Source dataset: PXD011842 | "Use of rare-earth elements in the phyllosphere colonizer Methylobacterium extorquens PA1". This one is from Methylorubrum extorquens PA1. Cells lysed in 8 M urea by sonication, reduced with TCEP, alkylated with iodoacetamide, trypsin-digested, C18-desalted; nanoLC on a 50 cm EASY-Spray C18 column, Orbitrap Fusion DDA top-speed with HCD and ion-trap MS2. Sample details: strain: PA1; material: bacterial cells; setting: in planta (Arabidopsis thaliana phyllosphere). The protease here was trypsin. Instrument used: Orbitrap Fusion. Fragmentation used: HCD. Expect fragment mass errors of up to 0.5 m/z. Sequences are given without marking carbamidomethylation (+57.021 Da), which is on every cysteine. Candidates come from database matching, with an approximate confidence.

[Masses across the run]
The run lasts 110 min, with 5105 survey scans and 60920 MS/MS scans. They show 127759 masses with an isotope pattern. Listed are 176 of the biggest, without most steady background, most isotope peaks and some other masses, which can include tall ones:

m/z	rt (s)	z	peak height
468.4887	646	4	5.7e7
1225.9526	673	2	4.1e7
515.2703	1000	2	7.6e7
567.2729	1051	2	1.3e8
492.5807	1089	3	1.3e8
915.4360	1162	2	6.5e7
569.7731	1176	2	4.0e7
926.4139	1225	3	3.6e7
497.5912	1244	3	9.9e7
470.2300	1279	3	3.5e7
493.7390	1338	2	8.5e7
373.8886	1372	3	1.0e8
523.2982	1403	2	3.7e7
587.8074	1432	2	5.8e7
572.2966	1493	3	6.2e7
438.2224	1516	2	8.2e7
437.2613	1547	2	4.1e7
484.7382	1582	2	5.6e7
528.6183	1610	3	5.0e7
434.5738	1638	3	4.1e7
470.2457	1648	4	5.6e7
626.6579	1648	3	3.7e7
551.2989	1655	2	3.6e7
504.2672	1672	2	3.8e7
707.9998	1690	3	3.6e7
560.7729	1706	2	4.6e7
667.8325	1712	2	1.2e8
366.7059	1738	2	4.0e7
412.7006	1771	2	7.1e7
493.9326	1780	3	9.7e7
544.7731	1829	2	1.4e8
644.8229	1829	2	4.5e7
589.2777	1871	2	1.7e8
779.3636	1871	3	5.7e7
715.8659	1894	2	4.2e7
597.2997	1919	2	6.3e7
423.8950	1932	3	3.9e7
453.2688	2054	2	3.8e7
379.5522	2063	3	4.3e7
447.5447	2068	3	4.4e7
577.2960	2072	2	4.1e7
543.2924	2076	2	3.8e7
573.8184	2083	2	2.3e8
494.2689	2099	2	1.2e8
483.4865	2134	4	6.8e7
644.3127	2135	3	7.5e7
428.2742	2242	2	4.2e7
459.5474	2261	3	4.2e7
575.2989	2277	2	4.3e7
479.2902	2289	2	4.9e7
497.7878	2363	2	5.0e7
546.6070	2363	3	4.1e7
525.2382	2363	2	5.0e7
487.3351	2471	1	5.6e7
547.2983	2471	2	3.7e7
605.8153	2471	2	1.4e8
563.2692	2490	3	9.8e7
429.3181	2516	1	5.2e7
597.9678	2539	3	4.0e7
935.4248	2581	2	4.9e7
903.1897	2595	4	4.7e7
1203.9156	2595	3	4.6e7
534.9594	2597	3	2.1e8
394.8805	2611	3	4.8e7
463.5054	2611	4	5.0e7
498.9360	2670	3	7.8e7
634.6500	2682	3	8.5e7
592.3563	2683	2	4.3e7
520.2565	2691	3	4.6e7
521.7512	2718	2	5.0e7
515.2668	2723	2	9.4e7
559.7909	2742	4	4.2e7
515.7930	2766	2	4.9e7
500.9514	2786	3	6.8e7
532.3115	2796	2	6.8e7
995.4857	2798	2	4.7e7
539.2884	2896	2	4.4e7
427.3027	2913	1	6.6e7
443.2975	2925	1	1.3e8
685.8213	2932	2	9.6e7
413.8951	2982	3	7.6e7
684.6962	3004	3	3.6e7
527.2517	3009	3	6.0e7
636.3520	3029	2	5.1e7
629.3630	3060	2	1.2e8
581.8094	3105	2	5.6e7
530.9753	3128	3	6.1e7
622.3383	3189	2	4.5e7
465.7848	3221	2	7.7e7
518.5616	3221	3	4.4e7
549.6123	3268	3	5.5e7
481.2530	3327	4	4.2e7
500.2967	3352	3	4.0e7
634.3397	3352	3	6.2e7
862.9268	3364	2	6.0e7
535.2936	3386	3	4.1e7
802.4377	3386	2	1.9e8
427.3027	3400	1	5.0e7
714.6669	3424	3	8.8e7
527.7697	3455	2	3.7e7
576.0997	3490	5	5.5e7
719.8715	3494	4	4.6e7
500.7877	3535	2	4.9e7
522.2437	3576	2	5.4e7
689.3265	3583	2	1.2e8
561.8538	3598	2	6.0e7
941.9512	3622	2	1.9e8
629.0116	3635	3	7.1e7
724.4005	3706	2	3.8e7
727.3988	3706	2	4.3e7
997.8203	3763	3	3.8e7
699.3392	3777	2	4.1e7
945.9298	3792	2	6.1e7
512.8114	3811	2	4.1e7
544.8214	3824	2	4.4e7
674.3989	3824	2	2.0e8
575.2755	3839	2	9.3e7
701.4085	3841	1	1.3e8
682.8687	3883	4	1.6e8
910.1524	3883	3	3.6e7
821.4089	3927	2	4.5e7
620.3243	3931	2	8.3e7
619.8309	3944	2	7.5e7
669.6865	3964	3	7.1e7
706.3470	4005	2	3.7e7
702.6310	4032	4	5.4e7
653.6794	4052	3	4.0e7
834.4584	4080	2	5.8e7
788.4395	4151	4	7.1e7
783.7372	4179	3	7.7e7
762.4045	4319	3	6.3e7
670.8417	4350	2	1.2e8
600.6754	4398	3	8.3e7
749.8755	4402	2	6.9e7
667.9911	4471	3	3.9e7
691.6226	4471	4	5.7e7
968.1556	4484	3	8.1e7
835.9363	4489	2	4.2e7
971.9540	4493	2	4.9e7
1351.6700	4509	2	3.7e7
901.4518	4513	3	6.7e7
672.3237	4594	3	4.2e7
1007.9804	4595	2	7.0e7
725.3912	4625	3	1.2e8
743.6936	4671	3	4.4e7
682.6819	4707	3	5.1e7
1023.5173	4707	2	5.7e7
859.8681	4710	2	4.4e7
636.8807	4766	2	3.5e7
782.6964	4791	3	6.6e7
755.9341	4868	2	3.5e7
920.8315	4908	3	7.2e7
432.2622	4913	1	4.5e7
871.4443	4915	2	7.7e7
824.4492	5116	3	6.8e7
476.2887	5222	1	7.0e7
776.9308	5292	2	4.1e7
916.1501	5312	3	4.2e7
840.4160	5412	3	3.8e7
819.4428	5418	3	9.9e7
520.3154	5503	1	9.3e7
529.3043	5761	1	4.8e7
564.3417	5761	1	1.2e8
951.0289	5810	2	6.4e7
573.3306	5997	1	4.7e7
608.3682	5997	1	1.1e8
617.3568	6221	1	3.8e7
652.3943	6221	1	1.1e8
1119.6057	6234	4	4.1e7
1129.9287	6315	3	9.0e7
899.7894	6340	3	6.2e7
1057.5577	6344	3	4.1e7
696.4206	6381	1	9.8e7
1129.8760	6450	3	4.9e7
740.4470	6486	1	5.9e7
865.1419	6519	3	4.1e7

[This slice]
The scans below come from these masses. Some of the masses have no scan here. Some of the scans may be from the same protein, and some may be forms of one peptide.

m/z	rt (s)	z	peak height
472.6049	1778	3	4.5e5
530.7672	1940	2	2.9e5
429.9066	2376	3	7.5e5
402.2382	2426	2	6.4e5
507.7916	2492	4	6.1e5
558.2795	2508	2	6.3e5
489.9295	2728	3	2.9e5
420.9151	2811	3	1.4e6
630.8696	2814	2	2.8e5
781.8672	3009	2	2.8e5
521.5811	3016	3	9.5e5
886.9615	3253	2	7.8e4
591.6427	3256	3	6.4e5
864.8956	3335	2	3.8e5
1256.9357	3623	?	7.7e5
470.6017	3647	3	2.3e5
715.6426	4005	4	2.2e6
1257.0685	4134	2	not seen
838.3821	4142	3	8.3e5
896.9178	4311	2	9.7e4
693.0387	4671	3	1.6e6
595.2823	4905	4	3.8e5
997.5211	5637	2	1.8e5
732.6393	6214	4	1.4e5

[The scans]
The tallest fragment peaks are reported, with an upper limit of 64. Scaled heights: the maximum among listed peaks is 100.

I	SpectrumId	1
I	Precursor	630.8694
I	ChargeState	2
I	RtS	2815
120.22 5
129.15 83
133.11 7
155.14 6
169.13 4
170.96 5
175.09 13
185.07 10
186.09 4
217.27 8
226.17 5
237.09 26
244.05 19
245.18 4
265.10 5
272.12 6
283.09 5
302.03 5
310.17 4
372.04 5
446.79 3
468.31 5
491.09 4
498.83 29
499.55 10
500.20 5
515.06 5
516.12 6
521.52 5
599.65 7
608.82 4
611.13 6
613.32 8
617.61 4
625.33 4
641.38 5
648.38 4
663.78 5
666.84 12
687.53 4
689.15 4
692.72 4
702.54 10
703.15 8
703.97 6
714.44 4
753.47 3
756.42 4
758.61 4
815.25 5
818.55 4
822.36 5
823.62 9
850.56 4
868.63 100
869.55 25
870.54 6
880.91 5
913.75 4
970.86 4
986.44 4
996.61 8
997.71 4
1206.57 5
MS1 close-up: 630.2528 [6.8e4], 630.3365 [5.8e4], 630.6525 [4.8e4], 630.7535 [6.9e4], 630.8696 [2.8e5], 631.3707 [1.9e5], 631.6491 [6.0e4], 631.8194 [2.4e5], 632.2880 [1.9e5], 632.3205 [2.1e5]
Assigned peaks: [(175.09, "y1"), (714.44, "y6"), (868.63, "y8"), (996.61, "y9"), (498.83, "y9++"), (265.10, "b2"), (753.47, "y7-H2O"), (850.56, "y8-H2O"), (237.09, "a2"), (869.55, "y8 13C"), (997.71, "y9 13C")]
Shortlist: {"TYKPGDVLVIR": "99%"}
Protein: Dihydroxy-acid dehydratase (ilvD, A0A1P8QVI2, Methylorubrum extorquens)

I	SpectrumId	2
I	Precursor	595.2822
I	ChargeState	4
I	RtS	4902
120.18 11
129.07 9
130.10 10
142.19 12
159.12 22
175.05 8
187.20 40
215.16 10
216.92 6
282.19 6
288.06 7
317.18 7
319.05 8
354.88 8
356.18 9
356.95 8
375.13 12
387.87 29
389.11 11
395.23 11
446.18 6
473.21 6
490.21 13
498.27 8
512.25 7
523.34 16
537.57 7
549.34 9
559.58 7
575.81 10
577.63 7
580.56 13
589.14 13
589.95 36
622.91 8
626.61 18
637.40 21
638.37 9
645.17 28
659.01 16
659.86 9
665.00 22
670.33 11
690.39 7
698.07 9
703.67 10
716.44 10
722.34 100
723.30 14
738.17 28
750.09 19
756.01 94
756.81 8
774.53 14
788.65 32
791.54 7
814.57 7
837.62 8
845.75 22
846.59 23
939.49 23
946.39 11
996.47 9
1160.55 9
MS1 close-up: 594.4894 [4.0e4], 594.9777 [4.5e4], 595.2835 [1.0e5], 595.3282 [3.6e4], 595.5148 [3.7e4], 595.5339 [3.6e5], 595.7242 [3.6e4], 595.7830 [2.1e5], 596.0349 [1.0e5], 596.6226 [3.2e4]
Assigned peaks: [(175.05, "y1"), (375.13, "y3"), (716.44, "y13++"), (288.06, "b2"), (690.39, "b6"), (738.17, "b14++"), (788.65, "b15++"), (946.39, "b18++")]
Shortlist: {"(ac)-MNAM(ox)ALSVAVAPEMTEDALAER": "35%", "YGLAEAVIDREDACCQHTIR at M+1": "10%", "(ac)-MNAMALSVAVAPEM(ox)TEDALAER": "10%", "(ac)-M(ox)NAMALSVAVAPEMTEDALAER": "5%"}
Protein: Amidase (KEC54_07830, A0AAX3WMM0, Methylorubrum extorquens), if the peptide is right

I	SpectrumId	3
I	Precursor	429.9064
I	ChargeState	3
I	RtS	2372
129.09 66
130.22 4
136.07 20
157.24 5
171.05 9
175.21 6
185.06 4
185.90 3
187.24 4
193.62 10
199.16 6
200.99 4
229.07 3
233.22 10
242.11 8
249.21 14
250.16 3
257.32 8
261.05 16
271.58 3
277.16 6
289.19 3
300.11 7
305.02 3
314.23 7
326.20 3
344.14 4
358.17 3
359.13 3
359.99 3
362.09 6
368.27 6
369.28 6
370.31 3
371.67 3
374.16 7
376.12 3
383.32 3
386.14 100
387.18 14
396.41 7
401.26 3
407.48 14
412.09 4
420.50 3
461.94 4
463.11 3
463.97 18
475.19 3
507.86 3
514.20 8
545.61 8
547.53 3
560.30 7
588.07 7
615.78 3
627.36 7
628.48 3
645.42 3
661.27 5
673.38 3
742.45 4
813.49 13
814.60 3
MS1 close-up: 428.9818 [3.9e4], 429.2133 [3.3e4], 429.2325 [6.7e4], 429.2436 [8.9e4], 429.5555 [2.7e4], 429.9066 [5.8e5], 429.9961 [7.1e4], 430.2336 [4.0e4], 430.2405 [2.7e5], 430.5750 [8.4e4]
Assigned peaks: [(289.19, "y3"), (386.14, "y4"), (193.62, "y4++"), (514.20, "y5"), (627.36, "y6"), (314.23, "y6++"), (742.45, "y7"), (371.67, "y7++"), (813.49, "y8"), (407.48, "y8++"), (463.97, "y9++"), (362.09, "b3"), (475.19, "b4"), (661.27, "b6"), (344.14, "b3-H2O"), (171.05, "a2"), (136.07, "imm. Y"), (387.18, "y4 13C"), (628.48, "y6 13C"), (814.60, "y8 13C")]
Shortlist: {"TPYIADLKPGGR": "99%"}
Protein: Dihydroxy-acid dehydratase (ilvD, A0A1P8QVI2, Methylorubrum extorquens)

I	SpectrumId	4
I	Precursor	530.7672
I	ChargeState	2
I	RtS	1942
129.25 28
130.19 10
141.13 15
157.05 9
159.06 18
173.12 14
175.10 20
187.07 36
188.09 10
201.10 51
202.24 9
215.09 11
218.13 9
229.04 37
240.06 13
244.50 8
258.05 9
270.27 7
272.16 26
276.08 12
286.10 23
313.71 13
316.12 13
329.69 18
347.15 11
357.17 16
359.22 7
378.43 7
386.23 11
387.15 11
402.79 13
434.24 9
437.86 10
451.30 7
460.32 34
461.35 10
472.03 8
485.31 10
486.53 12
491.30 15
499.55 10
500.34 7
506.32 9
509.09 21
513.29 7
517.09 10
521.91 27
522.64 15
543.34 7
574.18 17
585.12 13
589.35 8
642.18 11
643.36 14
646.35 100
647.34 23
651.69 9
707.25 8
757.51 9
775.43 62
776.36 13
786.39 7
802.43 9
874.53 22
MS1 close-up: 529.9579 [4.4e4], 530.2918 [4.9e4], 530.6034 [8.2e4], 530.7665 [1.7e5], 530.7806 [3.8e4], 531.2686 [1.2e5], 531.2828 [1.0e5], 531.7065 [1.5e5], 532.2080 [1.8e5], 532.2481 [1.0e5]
Assigned peaks: [(175.10, "y1"), (276.08, "y2"), (347.15, "y3"), (460.32, "y4"), (589.35, "y5"), (646.35, "y6"), (775.43, "y7"), (874.53, "y8"), (437.86, "y8++"), (187.07, "b2"), (286.10, "b3"), (159.06, "a2"), (258.05, "a3"), (521.91, "prec-H2O++"), (461.35, "y4 13C"), (647.34, "y6 13C"), (776.36, "y7 13C")]
Shortlist: {"ADVEGELATR": "99%"}
Protein: Zinc-ribbon domain-containing protein (TK0001_3289, A0A2N9ARC5, Methylorubrum extorquens)

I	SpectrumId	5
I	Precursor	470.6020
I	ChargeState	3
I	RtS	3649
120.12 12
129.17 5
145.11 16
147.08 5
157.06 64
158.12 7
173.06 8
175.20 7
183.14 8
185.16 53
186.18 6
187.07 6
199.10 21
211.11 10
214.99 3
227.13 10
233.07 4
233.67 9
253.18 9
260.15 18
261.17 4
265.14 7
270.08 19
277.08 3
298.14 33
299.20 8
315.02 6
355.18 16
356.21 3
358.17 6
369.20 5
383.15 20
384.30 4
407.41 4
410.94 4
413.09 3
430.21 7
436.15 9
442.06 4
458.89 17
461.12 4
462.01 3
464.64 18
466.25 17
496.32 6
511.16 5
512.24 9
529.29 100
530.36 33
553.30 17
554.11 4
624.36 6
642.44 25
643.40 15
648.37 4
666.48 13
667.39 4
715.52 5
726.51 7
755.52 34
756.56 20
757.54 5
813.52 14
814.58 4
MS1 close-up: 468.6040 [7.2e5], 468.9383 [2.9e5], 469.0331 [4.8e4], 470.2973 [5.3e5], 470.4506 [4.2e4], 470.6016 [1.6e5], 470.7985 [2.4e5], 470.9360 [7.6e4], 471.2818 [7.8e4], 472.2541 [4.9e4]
Assigned peaks: [(175.20, "y1"), (185.16, "y3++"), (466.25, "y4"), (233.67, "y4++"), (553.30, "y5"), (666.48, "y6"), (813.52, "y7"), (173.06, "b2"), (145.11, "a2"), (157.06, "y1-H2O or y2++"), (512.24, "y9++ or b10-H2O++"), (120.12, "imm. F"), (554.11, "y5 13C"), (667.39, "y6 13C"), (814.58, "y7 13C")]
Shortlist: {"TATLPLFISPGHR": "99%"}
Protein: Endonuclease V (nfi, A0AAX3W8H9, Methylorubrum extorquens)

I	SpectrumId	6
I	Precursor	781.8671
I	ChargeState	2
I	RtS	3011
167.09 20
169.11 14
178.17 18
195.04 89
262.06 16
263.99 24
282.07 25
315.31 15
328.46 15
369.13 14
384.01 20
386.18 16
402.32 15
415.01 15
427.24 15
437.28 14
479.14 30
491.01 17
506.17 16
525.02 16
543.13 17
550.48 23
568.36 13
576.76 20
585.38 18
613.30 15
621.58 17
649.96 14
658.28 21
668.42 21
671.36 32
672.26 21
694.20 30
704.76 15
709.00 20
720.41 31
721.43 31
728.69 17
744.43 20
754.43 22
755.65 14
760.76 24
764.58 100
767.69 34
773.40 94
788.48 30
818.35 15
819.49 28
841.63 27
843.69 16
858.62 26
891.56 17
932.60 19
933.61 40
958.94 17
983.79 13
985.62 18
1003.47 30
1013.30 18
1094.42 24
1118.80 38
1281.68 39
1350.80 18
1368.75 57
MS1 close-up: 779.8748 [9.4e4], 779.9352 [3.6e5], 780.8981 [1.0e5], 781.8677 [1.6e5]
Assigned peaks: [(262.06, "y2"), (479.14, "y4"), (550.48, "y5"), (720.41, "y7"), (819.49, "y8"), (932.60, "y9"), (1003.47, "y10"), (1118.80, "y11"), (1281.68, "y12"), (1368.75, "y13"), (195.04, "b2"), (282.07, "b3"), (744.43, "b7"), (709.00, "b14++"), (1350.80, "y13-H2O"), (427.24, "b4-H2O"), (613.30, "b6-H2O"), (167.09, "a2"), (985.62, "y10-H2O or a10")]
Shortlist: {"GHSYDALVGLAGCDK": "99%"}
Protein: Dihydroxy-acid dehydratase (ilvD, A0A1P8QVI2, Methylorubrum extorquens)

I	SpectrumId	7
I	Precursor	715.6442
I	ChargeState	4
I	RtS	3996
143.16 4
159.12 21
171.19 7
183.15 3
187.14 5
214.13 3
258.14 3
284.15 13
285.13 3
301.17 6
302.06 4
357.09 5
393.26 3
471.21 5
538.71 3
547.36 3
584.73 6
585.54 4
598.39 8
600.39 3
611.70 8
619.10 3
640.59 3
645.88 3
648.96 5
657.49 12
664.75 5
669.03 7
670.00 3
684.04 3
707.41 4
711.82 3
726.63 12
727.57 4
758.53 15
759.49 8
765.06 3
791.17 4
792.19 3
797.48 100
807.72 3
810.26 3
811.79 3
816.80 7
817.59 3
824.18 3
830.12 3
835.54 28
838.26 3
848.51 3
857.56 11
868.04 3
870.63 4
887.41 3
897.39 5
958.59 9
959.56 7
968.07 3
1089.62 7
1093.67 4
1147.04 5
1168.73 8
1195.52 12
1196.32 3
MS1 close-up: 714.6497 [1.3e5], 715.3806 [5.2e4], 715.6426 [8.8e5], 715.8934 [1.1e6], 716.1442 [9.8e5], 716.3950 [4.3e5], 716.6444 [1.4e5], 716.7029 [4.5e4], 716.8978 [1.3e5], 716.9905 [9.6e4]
Assigned peaks: [(600.39, "y6"), (657.49, "y7"), (758.53, "y8"), (857.56, "y9"), (958.59, "y10"), (1168.73, "y12"), (648.96, "y13++"), (726.63, "y21+++"), (1195.52, "y23++"), (797.48, "y23+++"), (835.54, "y24+++"), (171.19, "b2"), (471.21, "b4"), (143.16, "a2"), (159.12, "imm. W"), (759.49, "y8 13C"), (959.56, "y10 13C")]
Shortlist: {"VAWNPDQDVVRPADKPITVTGGVVGLR": "99%"}
Protein: Dihydroxy-acid dehydratase (ilvD, A0A1P8QVI2, Methylorubrum extorquens)

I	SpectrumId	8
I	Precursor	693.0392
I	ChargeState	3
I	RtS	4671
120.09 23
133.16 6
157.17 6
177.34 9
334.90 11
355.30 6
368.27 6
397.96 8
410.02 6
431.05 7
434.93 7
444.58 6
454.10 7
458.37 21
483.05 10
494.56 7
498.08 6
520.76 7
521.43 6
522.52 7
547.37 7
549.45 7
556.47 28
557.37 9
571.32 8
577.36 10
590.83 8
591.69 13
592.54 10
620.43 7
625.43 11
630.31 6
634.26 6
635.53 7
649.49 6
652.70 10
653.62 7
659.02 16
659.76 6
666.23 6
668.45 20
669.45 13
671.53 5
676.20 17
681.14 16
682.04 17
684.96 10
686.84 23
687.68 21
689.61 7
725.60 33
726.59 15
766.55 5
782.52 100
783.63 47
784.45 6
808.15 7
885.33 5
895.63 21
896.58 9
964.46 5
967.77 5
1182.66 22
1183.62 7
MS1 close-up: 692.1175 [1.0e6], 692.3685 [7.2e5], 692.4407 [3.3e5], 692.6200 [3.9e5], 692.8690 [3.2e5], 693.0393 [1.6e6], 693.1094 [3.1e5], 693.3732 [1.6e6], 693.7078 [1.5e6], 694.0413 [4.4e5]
Assigned peaks: [(458.37, "y4"), (571.32, "y5"), (668.45, "y6"), (334.90, "y6++"), (725.60, "y7"), (782.52, "y8"), (895.63, "y9"), (625.43, "y19+++"), (520.76, "b10++"), (556.47, "b11++"), (1182.66, "b12"), (591.69, "b12++"), (157.17, "y1-H2O"), (547.37, "b11-H2O++"), (630.31, "a6"), (120.09, "imm. F"), (726.59, "y7 13C"), (783.63, "y8 13C"), (896.58, "y9 13C"), (1183.62, "b12 13C")]
Shortlist: {"GFCVGHVGPEAAIGGPIGLLR": "90%"}
Protein: Dihydroxy-acid dehydratase (ilvD, A0A1P8QVI2, Methylorubrum extorquens)

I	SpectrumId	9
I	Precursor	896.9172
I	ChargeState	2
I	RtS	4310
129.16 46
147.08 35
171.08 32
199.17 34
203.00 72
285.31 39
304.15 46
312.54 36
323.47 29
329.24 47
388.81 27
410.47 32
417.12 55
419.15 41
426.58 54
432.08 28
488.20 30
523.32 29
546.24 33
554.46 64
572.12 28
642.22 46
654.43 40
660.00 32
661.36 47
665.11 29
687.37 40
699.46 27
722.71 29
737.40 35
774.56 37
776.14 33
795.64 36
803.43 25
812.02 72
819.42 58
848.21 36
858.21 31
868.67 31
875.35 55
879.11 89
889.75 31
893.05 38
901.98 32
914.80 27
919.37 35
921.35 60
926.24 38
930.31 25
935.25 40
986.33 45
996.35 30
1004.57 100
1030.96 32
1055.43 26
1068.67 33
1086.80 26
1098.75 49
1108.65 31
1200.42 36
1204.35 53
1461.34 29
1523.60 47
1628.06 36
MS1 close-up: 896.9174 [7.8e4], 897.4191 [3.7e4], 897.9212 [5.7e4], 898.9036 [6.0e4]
Assigned peaks: [(304.15, "y2"), (417.12, "y3"), (546.24, "y4"), (661.36, "y5"), (774.56, "y6"), (1004.57, "y8"), (1204.35, "y10"), (1523.60, "y13"), (812.02, "y14++"), (171.08, "b2"), (572.12, "b6-NH3")]
Shortlist: {"VAVGDM(ox)SLDDLDELER": "99%"}
Protein: Dihydroxy-acid dehydratase (ilvD, A0A1P8QVI2, Methylorubrum extorquens)

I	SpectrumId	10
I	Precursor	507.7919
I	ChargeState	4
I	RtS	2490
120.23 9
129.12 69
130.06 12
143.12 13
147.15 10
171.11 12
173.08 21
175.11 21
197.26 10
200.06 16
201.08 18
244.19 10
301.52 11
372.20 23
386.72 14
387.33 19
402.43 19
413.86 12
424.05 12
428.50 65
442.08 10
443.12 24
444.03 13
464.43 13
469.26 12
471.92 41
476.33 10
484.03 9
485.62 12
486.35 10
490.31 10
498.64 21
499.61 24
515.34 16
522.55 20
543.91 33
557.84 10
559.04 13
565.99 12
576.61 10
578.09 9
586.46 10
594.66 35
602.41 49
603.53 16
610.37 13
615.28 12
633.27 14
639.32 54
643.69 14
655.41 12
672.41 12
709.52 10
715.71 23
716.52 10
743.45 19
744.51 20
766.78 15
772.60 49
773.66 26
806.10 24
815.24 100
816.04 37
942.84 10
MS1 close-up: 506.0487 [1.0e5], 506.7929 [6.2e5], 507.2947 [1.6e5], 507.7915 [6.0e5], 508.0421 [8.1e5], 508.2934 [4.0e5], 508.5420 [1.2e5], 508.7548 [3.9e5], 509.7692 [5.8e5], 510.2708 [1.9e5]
Assigned peaks: [(175.11, "y1"), (402.43, "y3"), (515.34, "y4"), (602.41, "y5"), (772.60, "y7"), (942.84, "y9"), (522.55, "y10++"), (565.99, "y11++"), (594.66, "y12++"), (766.78, "y16++"), (815.24, "y17++"), (639.32, "y20+++"), (201.08, "b2"), (655.41, "b7"), (173.08, "a2"), (244.19, "a3"), (471.92, "y9++ or y15-H2O+++"), (543.91, "b12++ or y17+++"), (715.71, "y6 or y15++"), (603.53, "y5 13C"), (773.66, "y7 13C")]
Shortlist: {"LSAKPTGGEGSTGLGLSIVKR": "99%"}
Protein: histidine kinase (KEC54_12050, A0AAX3WRI2, Methylorubrum extorquens)

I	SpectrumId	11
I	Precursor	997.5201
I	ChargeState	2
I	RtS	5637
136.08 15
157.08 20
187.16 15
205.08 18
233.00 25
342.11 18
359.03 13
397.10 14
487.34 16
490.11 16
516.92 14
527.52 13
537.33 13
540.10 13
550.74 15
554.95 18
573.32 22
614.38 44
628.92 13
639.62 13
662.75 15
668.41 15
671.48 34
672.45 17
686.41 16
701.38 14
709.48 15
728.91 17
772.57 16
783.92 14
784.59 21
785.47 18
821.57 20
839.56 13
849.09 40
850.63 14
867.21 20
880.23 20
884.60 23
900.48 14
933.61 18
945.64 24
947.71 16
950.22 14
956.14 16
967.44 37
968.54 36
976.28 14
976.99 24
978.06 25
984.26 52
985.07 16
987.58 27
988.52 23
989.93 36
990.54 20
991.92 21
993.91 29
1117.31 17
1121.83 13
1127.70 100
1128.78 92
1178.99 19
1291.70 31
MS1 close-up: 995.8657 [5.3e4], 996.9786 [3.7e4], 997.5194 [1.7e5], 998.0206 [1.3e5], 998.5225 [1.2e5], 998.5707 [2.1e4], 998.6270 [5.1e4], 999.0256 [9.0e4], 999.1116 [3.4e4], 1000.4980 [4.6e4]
Assigned peaks: [(614.38, "y6"), (671.48, "y7"), (784.59, "y8"), (1127.70, "y11"), (233.00, "b2"), (867.21, "b8"), (573.32, "b6-H2O"), (686.41, "b7-H2O"), (205.08, "a2"), (136.08, "imm. Y"), (672.45, "y7 13C")]
Shortlist: {"TMGEGDLYPFVLGPAVVTK": "90%"}
Protein: Zinc-ribbon domain-containing protein (TK0001_3289, A0A2N9ARC5, Methylorubrum extorquens)

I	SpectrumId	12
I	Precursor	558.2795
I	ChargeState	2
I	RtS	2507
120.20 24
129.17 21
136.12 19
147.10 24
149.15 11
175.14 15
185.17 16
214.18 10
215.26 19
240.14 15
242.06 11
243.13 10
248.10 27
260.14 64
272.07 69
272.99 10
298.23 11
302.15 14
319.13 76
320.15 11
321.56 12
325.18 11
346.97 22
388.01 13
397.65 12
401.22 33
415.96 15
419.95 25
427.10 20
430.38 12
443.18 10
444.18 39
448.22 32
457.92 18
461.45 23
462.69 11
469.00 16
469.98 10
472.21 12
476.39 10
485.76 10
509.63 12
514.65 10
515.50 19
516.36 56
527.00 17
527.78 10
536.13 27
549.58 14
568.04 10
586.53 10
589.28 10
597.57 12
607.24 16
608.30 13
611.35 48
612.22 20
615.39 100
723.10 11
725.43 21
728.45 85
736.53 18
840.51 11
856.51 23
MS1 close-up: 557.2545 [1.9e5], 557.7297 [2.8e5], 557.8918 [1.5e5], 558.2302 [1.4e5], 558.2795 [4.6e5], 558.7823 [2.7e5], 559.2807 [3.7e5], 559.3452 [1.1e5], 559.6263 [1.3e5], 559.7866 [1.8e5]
Assigned peaks: [(175.14, "y1"), (272.07, "y2"), (401.22, "y3"), (516.36, "y4"), (615.39, "y5"), (728.45, "y6"), (856.51, "y7"), (129.17, "b2"), (260.14, "b3"), (242.06, "b3-H2O"), (549.58, "prec-H2O++")]
Shortlist: {"GAMQLVDEPR": "99%"}
Protein: Adenosine kinase (BK022_13395, A0A1S1P509, Methylorubrum extorquens)

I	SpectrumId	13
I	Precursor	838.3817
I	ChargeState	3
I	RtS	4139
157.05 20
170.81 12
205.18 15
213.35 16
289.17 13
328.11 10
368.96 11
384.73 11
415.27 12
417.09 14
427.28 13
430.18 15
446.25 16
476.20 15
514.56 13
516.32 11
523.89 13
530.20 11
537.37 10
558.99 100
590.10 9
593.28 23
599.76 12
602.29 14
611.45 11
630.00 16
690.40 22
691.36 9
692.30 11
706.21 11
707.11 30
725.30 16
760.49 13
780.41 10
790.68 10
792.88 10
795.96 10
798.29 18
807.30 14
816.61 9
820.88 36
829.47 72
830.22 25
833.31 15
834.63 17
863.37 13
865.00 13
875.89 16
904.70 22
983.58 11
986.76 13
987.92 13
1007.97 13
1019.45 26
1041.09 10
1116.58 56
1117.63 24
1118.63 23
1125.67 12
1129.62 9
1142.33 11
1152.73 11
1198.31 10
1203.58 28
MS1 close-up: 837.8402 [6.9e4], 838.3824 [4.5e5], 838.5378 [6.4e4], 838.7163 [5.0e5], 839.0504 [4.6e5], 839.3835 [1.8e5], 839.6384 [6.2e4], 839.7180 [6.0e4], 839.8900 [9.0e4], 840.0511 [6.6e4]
Assigned peaks: [(446.25, "y4"), (690.40, "y6"), (1019.45, "y9"), (1116.58, "y10"), (558.99, "y10++"), (1203.58, "y11"), (602.29, "y11++"), (430.18, "b4-H2O"), (205.18, "a2"), (593.28, "b5-H2O or y11-H2O++"), (691.36, "y6 13C"), (1117.63, "y10 13C")]
Shortlist: {"TMNTYLGACQGLSPDDVDEATVR": "90%"}
Protein: Adenosine kinase (BK022_13395, A0A1S1P509, Methylorubrum extorquens)

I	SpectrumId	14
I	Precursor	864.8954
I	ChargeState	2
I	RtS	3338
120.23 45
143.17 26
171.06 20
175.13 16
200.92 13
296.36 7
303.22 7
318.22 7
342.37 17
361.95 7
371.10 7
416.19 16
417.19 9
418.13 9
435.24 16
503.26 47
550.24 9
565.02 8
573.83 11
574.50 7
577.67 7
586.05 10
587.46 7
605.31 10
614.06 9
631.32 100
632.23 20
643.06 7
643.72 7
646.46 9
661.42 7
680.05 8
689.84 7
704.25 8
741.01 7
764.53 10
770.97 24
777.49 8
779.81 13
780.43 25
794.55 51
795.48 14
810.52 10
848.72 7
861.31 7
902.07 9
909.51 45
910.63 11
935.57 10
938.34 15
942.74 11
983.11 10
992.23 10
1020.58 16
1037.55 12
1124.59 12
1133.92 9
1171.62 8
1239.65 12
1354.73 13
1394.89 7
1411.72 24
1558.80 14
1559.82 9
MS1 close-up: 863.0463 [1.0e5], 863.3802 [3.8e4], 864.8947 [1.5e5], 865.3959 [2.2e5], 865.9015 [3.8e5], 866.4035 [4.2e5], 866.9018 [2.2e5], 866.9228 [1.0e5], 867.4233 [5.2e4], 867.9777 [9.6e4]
Assigned peaks: [(175.13, "y1"), (303.22, "y2"), (416.19, "y3"), (503.26, "y4"), (574.50, "y5"), (631.32, "y6"), (794.55, "y7"), (909.51, "y8"), (1037.55, "y9"), (1124.59, "y10"), (1239.65, "y11"), (1354.73, "y12"), (1411.72, "y13"), (1558.80, "y14"), (779.81, "y14++"), (171.06, "b2"), (318.22, "b3"), (605.31, "b6"), (935.57, "b9"), (777.49, "y7-NH3"), (1020.58, "y9-NH3"), (770.97, "y14-H2O++"), (587.46, "b6-H2O"), (143.17, "a2"), (120.23, "imm. F"), (632.23, "y6 13C"), (795.48, "y7 13C"), (910.63, "y8 13C"), (1559.82, "y14 13C")]
Shortlist: {"AVFGDDSQDYGASLQR": "99%"}
Protein: Zinc-ribbon domain-containing protein (TK0001_3289, A0A2N9ARC5, Methylorubrum extorquens)

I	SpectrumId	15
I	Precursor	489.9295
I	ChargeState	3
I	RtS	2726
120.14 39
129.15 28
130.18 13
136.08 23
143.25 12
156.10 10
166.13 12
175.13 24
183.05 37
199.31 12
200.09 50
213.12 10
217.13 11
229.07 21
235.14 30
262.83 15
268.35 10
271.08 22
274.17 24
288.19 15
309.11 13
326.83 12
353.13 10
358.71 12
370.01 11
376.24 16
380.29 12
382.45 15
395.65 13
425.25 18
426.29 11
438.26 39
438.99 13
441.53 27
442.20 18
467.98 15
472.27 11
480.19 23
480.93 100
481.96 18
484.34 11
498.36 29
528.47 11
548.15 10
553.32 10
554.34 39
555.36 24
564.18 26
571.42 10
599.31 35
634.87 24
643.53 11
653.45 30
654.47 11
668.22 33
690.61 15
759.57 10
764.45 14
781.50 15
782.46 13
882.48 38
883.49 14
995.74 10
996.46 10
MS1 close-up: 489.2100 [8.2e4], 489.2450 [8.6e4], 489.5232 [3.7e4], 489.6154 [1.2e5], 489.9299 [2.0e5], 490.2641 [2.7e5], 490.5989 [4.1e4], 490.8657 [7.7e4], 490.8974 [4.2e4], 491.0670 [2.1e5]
Assigned peaks: [(175.13, "y1"), (288.19, "y2"), (425.25, "y3"), (213.12, "y3++"), (554.34, "y4"), (653.45, "y5"), (781.50, "y6"), (882.48, "y7"), (442.20, "y7++"), (498.36, "y8++"), (599.31, "y10++"), (634.87, "y11++"), (200.09, "b2"), (271.08, "b3"), (764.45, "y6-NH3"), (183.05, "b2-NH3"), (654.47, "y5 13C"), (883.49, "y7 13C")]
Shortlist: {"AQAAMLTQVEHIR": "99%"}
Protein: histidine kinase (KEC54_12050, A0AAX3WRI2, Methylorubrum extorquens)

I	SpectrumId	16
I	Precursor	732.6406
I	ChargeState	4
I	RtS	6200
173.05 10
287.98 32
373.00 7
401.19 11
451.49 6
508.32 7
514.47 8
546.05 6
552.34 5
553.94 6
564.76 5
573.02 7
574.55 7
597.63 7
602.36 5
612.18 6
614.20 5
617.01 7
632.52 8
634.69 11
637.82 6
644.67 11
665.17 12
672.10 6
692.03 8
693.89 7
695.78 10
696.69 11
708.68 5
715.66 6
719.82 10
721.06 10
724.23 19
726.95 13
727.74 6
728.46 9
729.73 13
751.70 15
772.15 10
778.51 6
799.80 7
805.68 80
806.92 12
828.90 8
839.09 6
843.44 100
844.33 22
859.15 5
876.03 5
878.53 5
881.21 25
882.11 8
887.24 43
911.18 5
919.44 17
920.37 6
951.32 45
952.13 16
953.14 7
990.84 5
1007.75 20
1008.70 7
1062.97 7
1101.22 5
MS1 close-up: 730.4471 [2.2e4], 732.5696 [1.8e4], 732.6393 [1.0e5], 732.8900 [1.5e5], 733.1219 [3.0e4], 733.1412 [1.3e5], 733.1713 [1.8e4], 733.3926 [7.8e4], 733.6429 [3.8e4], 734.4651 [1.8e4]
Assigned peaks: [(552.34, "y9++"), (693.89, "y12++"), (751.70, "y13++"), (887.24, "y16++"), (951.32, "y17++"), (634.69, "y17+++"), (1007.75, "y18++"), (695.78, "y19+++"), (805.68, "y22+++"), (881.21, "y24+++"), (919.44, "y25+++"), (173.05, "b2"), (287.98, "b3"), (401.19, "b4"), (843.44, "b8"), (844.33, "b8 13C")]
Shortlist: {"DGDIITLDAIKGTLDVALSDEELAQRR": "99%"}
Protein: Dihydroxy-acid dehydratase (ilvD, A0A1P8QVI2, Methylorubrum extorquens)

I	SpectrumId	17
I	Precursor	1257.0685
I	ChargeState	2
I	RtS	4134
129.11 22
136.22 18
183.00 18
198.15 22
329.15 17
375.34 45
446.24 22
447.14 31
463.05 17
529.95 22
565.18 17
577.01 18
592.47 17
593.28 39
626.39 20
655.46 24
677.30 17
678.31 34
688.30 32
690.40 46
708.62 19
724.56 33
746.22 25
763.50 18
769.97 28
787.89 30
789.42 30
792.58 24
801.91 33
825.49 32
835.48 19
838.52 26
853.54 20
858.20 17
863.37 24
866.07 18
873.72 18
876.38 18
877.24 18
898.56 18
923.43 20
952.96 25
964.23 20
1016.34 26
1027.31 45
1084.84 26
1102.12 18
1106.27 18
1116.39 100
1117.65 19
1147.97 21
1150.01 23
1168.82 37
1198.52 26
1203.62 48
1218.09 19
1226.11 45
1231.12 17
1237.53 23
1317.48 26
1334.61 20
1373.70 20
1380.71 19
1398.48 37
Same neutral mass as scan 13, in a different charge state and at about the same time. Shared peaks include scan 13's y4, y6, y10 and y11.
Assigned peaks: [(375.34, "y3"), (446.24, "y4"), (690.40, "y6"), (789.42, "y7"), (1116.39, "y10"), (1203.62, "y11"), (1373.70, "y13"), (724.56, "b6"), (329.15, "b3-H2O"), (593.28, "b5-H2O"), (763.50, "b7-H2O"), (835.48, "b8-NH3"), (1380.71, "b13-NH3"), (136.22, "imm. Y")]
Shortlist: {"TMNTYLGACQGLSPDDVDEATVR": "90%"}
Protein: Adenosine kinase (BK022_13395, A0A1S1P509, Methylorubrum extorquens)

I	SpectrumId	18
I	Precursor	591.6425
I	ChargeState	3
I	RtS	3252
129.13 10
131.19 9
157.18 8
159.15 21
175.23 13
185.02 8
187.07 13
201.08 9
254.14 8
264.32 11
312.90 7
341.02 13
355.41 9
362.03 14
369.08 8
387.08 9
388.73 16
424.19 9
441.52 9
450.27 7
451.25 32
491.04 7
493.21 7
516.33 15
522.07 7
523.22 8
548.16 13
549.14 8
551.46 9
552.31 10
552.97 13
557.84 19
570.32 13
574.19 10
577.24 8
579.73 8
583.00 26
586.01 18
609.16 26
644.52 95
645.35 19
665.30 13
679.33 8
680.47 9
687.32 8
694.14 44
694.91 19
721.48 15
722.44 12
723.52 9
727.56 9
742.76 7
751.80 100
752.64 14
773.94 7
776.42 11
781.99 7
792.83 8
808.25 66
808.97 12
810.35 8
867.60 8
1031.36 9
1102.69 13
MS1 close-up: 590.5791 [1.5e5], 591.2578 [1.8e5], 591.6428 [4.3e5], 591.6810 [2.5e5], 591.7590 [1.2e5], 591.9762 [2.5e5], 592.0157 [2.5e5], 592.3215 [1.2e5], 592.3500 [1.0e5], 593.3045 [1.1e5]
Compared with scan 16, this peptide measures about 1154.63 Da lighter. Recurring here: that scan's y9++, y12++ and y13++.
Assigned peaks: [(175.23, "y1"), (451.25, "y7++"), (552.31, "y9++"), (609.16, "y10++"), (644.52, "y11++"), (694.14, "y12++"), (751.80, "y13++"), (808.25, "y14++"), (159.15, "b2"), (157.18, "y1-H2O"), (254.14, "b3-H2O"), (131.19, "a2"), (586.01, "prec-H2O+++")]
Shortlist: {"GTLDVALSDEELAQRR": "99%"}
Protein: Dihydroxy-acid dehydratase (ilvD, A0A1P8QVI2, Methylorubrum extorquens)

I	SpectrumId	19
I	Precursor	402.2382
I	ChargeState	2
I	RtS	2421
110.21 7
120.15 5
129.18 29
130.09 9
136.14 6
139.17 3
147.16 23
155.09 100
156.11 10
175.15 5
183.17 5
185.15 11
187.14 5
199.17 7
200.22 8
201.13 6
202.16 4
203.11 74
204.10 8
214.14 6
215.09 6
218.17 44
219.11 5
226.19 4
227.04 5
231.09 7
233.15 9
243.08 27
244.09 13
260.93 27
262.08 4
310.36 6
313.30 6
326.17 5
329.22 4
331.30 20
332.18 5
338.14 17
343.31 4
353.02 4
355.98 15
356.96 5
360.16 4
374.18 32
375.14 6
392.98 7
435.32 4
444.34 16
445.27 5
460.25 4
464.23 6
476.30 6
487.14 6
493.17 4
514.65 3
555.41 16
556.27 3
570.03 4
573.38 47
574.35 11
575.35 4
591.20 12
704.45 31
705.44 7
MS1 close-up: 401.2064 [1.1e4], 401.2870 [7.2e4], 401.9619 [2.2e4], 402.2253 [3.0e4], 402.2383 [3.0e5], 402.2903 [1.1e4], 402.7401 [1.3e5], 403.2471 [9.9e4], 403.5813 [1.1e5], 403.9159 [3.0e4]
Assigned peaks: [(147.16, "y1"), (218.17, "y2"), (331.30, "y3"), (444.34, "y4"), (573.38, "y5"), (704.45, "y6"), (231.09, "b2"), (360.16, "b3"), (129.18, "y1-H2O"), (313.30, "y3-H2O"), (555.41, "y5-H2O"), (203.11, "a2"), (574.35, "y5 13C"), (705.44, "y6 13C")]
Shortlist: {"VMELIAK": "95%"}
Protein: Dihydroxy-acid dehydratase (ilvD, A0A1P8QVI2, Methylorubrum extorquens)

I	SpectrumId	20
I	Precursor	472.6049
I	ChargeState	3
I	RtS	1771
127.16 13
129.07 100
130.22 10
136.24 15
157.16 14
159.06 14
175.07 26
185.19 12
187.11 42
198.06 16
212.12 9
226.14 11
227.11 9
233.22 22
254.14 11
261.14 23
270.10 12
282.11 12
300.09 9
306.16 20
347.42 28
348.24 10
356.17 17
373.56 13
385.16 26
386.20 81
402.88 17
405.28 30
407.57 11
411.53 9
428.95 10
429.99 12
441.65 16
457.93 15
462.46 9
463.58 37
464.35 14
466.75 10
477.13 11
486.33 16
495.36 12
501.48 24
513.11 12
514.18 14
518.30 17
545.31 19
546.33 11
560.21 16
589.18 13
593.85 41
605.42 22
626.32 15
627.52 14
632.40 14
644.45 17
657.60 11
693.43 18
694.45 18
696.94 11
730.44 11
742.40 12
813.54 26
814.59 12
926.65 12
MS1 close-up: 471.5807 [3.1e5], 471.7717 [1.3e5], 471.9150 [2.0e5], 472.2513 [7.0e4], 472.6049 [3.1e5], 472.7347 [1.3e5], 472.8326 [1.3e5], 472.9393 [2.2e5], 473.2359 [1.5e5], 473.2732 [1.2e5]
Compared with scan 3, this peptide measures about 128.10 Da heavier. Recurring here: scan 3's y4, y5, y7, y8 and y9++.
Assigned peaks: [(175.07, "y1"), (386.20, "y4"), (514.18, "y5"), (742.40, "y7"), (813.54, "y8"), (926.65, "y9"), (463.58, "y9++"), (545.31, "y10++"), (593.85, "y11++"), (644.45, "y12++"), (212.12, "b2-H2O"), (466.75, "prec-H2O+++"), (136.24, "imm. Y"), (814.59, "y8 13C")]
Shortlist: {"KTPYIADLKPGGR": "99%"}
Protein: Dihydroxy-acid dehydratase (ilvD, A0A1P8QVI2, Methylorubrum extorquens)

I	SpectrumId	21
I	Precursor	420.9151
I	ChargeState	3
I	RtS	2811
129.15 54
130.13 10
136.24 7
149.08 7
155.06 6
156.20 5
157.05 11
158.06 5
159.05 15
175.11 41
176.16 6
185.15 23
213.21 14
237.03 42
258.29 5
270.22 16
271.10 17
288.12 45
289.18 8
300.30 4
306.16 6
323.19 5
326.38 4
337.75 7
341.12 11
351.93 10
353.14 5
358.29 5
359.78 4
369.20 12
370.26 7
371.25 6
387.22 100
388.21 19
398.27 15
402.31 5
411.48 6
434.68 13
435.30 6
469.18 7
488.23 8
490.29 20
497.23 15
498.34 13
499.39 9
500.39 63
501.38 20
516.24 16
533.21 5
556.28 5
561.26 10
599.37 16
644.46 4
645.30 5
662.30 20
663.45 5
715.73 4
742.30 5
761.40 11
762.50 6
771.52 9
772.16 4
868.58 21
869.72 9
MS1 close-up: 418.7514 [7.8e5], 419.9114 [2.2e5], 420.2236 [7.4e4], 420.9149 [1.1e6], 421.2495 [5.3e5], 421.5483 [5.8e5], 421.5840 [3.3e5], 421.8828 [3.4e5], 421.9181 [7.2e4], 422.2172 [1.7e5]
Assigned peaks: [(175.11, "y1"), (288.12, "y2"), (387.22, "y3"), (500.39, "y4"), (599.37, "y5"), (300.30, "y5++"), (771.52, "y7"), (868.58, "y8"), (434.68, "y8++"), (490.29, "b4"), (662.30, "b6"), (761.40, "b7"), (157.05, "y1-H2O"), (270.22, "y2-H2O"), (271.10, "y2-NH3"), (369.20, "y3-H2O"), (645.30, "b6-NH3"), (237.03, "a2"), (388.21, "y3 13C"), (501.38, "y4 13C"), (663.45, "b6 13C"), (762.50, "b7 13C"), (869.72, "y8 13C")]
Shortlist: {"TYKPGDVLVIR": "99%"}
Protein: Dihydroxy-acid dehydratase (ilvD, A0A1P8QVI2, Methylorubrum extorquens)

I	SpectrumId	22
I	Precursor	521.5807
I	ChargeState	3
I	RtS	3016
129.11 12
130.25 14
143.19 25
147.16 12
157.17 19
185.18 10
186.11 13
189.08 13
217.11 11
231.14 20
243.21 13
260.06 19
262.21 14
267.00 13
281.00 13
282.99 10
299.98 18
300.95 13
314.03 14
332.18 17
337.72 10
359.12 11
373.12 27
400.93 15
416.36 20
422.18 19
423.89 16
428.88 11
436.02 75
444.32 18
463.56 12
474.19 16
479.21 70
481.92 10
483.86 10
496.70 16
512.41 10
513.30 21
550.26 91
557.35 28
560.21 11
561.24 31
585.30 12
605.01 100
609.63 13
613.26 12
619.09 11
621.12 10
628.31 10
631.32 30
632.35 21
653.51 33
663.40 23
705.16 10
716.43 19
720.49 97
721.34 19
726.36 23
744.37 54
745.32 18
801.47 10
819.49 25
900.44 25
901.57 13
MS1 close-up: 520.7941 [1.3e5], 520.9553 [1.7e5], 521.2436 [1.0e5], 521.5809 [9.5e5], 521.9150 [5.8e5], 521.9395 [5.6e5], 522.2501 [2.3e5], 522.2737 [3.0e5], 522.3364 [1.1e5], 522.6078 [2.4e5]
The same neutral mass as scan 6, in a different charge state and at about the same time. Recurring here: that scan's b7, y2, y4, y5, y7 and y8.
Assigned peaks: [(147.16, "y1"), (262.21, "y2"), (422.18, "y3"), (479.21, "y4"), (550.26, "y5"), (663.40, "y6"), (720.49, "y7"), (819.49, "y8"), (560.21, "b5"), (631.32, "b6"), (744.37, "b7"), (900.44, "b9"), (129.11, "y1-H2O"), (613.26, "b6-H2O"), (726.36, "b7-H2O"), (721.34, "y7 13C"), (745.32, "b7 13C"), (901.57, "b9 13C")]
Shortlist: {"GHSYDALVGLAGCDK": "99%"}
Protein: Dihydroxy-acid dehydratase (ilvD, A0A1P8QVI2, Methylorubrum extorquens)

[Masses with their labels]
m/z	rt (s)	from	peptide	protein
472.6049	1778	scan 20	KTPYIADLKPGGR	ilvD
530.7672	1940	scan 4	ADVEGELATR	Zinc-ribbon domain-containing protein (A0A2N9ARC5)
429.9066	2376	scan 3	TPYIADLKPGGR	ilvD
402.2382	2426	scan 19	VMELIAK	ilvD
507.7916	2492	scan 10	LSAKPTGGEGSTGLGLSIVKR	histidine kinase (A0AAX3WRI2)
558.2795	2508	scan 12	GAMQLVDEPR	Adenosine kinase (A0A1S1P509)
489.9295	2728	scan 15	AQAAMLTQVEHIR	histidine kinase (A0AAX3WRI2)
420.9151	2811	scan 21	TYKPGDVLVIR	ilvD
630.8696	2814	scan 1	TYKPGDVLVIR	ilvD
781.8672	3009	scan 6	GHSYDALVGLAGCDK	ilvD
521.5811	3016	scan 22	GHSYDALVGLAGCDK	ilvD
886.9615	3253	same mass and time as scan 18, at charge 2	GTLDVALSDEELAQRR	ilvD
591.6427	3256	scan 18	GTLDVALSDEELAQRR	ilvD
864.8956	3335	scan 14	AVFGDDSQDYGASLQR	Zinc-ribbon domain-containing protein (A0A2N9ARC5)
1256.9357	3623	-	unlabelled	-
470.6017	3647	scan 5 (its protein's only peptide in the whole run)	TATLPLFISPGHR	nfi (rests on one peptide)
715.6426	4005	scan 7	VAWNPDQDVVRPADKPITVTGGVVGLR	ilvD
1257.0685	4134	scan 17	TMNTYLGACQGLSPDDVDEATVR	Adenosine kinase (A0A1S1P509)
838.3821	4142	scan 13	TMNTYLGACQGLSPDDVDEATVR	Adenosine kinase (A0A1S1P509)
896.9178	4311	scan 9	VAVGDM(ox)SLDDLDELER	ilvD
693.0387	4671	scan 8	GFCVGHVGPEAAIGGPIGLLR	ilvD
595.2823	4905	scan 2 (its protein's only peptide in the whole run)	(ac)-MNAM(ox)ALSVAVAPEMTEDALAER (only a guess)	Amidase (A0AAX3WMM0), if the peptide is right (rests on one peptide)
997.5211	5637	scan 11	TMGEGDLYPFVLGPAVVTK	Zinc-ribbon domain-containing protein (A0A2N9ARC5)
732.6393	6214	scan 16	DGDIITLDAIKGTLDVALSDEELAQRR	ilvD

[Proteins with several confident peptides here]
- Scans 1, 3, 6, 7, 8, 9, 16, 18, 19, 20, 21 and 22: 10 peptides of Dihydroxy-acid dehydratase (ilvD, A0A1P8QVI2, Methylorubrum extorquens). These scans cover residues 117-131, 177-192, 245-251, 306-318, 362-388, 431-441 and 484-531 of its 576 residues.
- Scans 4, 11 and 14: 3 peptides of Zinc-ribbon domain-containing protein (TK0001_3289, A0A2N9ARC5, Methylorubrum extorquens). These scans cover residues 218-233, 288-297 and 328-346 of its 358 residues.
- Scans 10 and 15: 2 peptides of histidine kinase (KEC54_12050, A0AAX3WRI2, Methylorubrum extorquens). These scans cover residues 410-422 and 552-572 of its 606 residues.
- Scans 12, 13 and 17: 2 peptides of Adenosine kinase (BK022_13395, A0A1S1P509, Methylorubrum extorquens). These scans cover residues 34-43 and 127-149 of its 337 residues.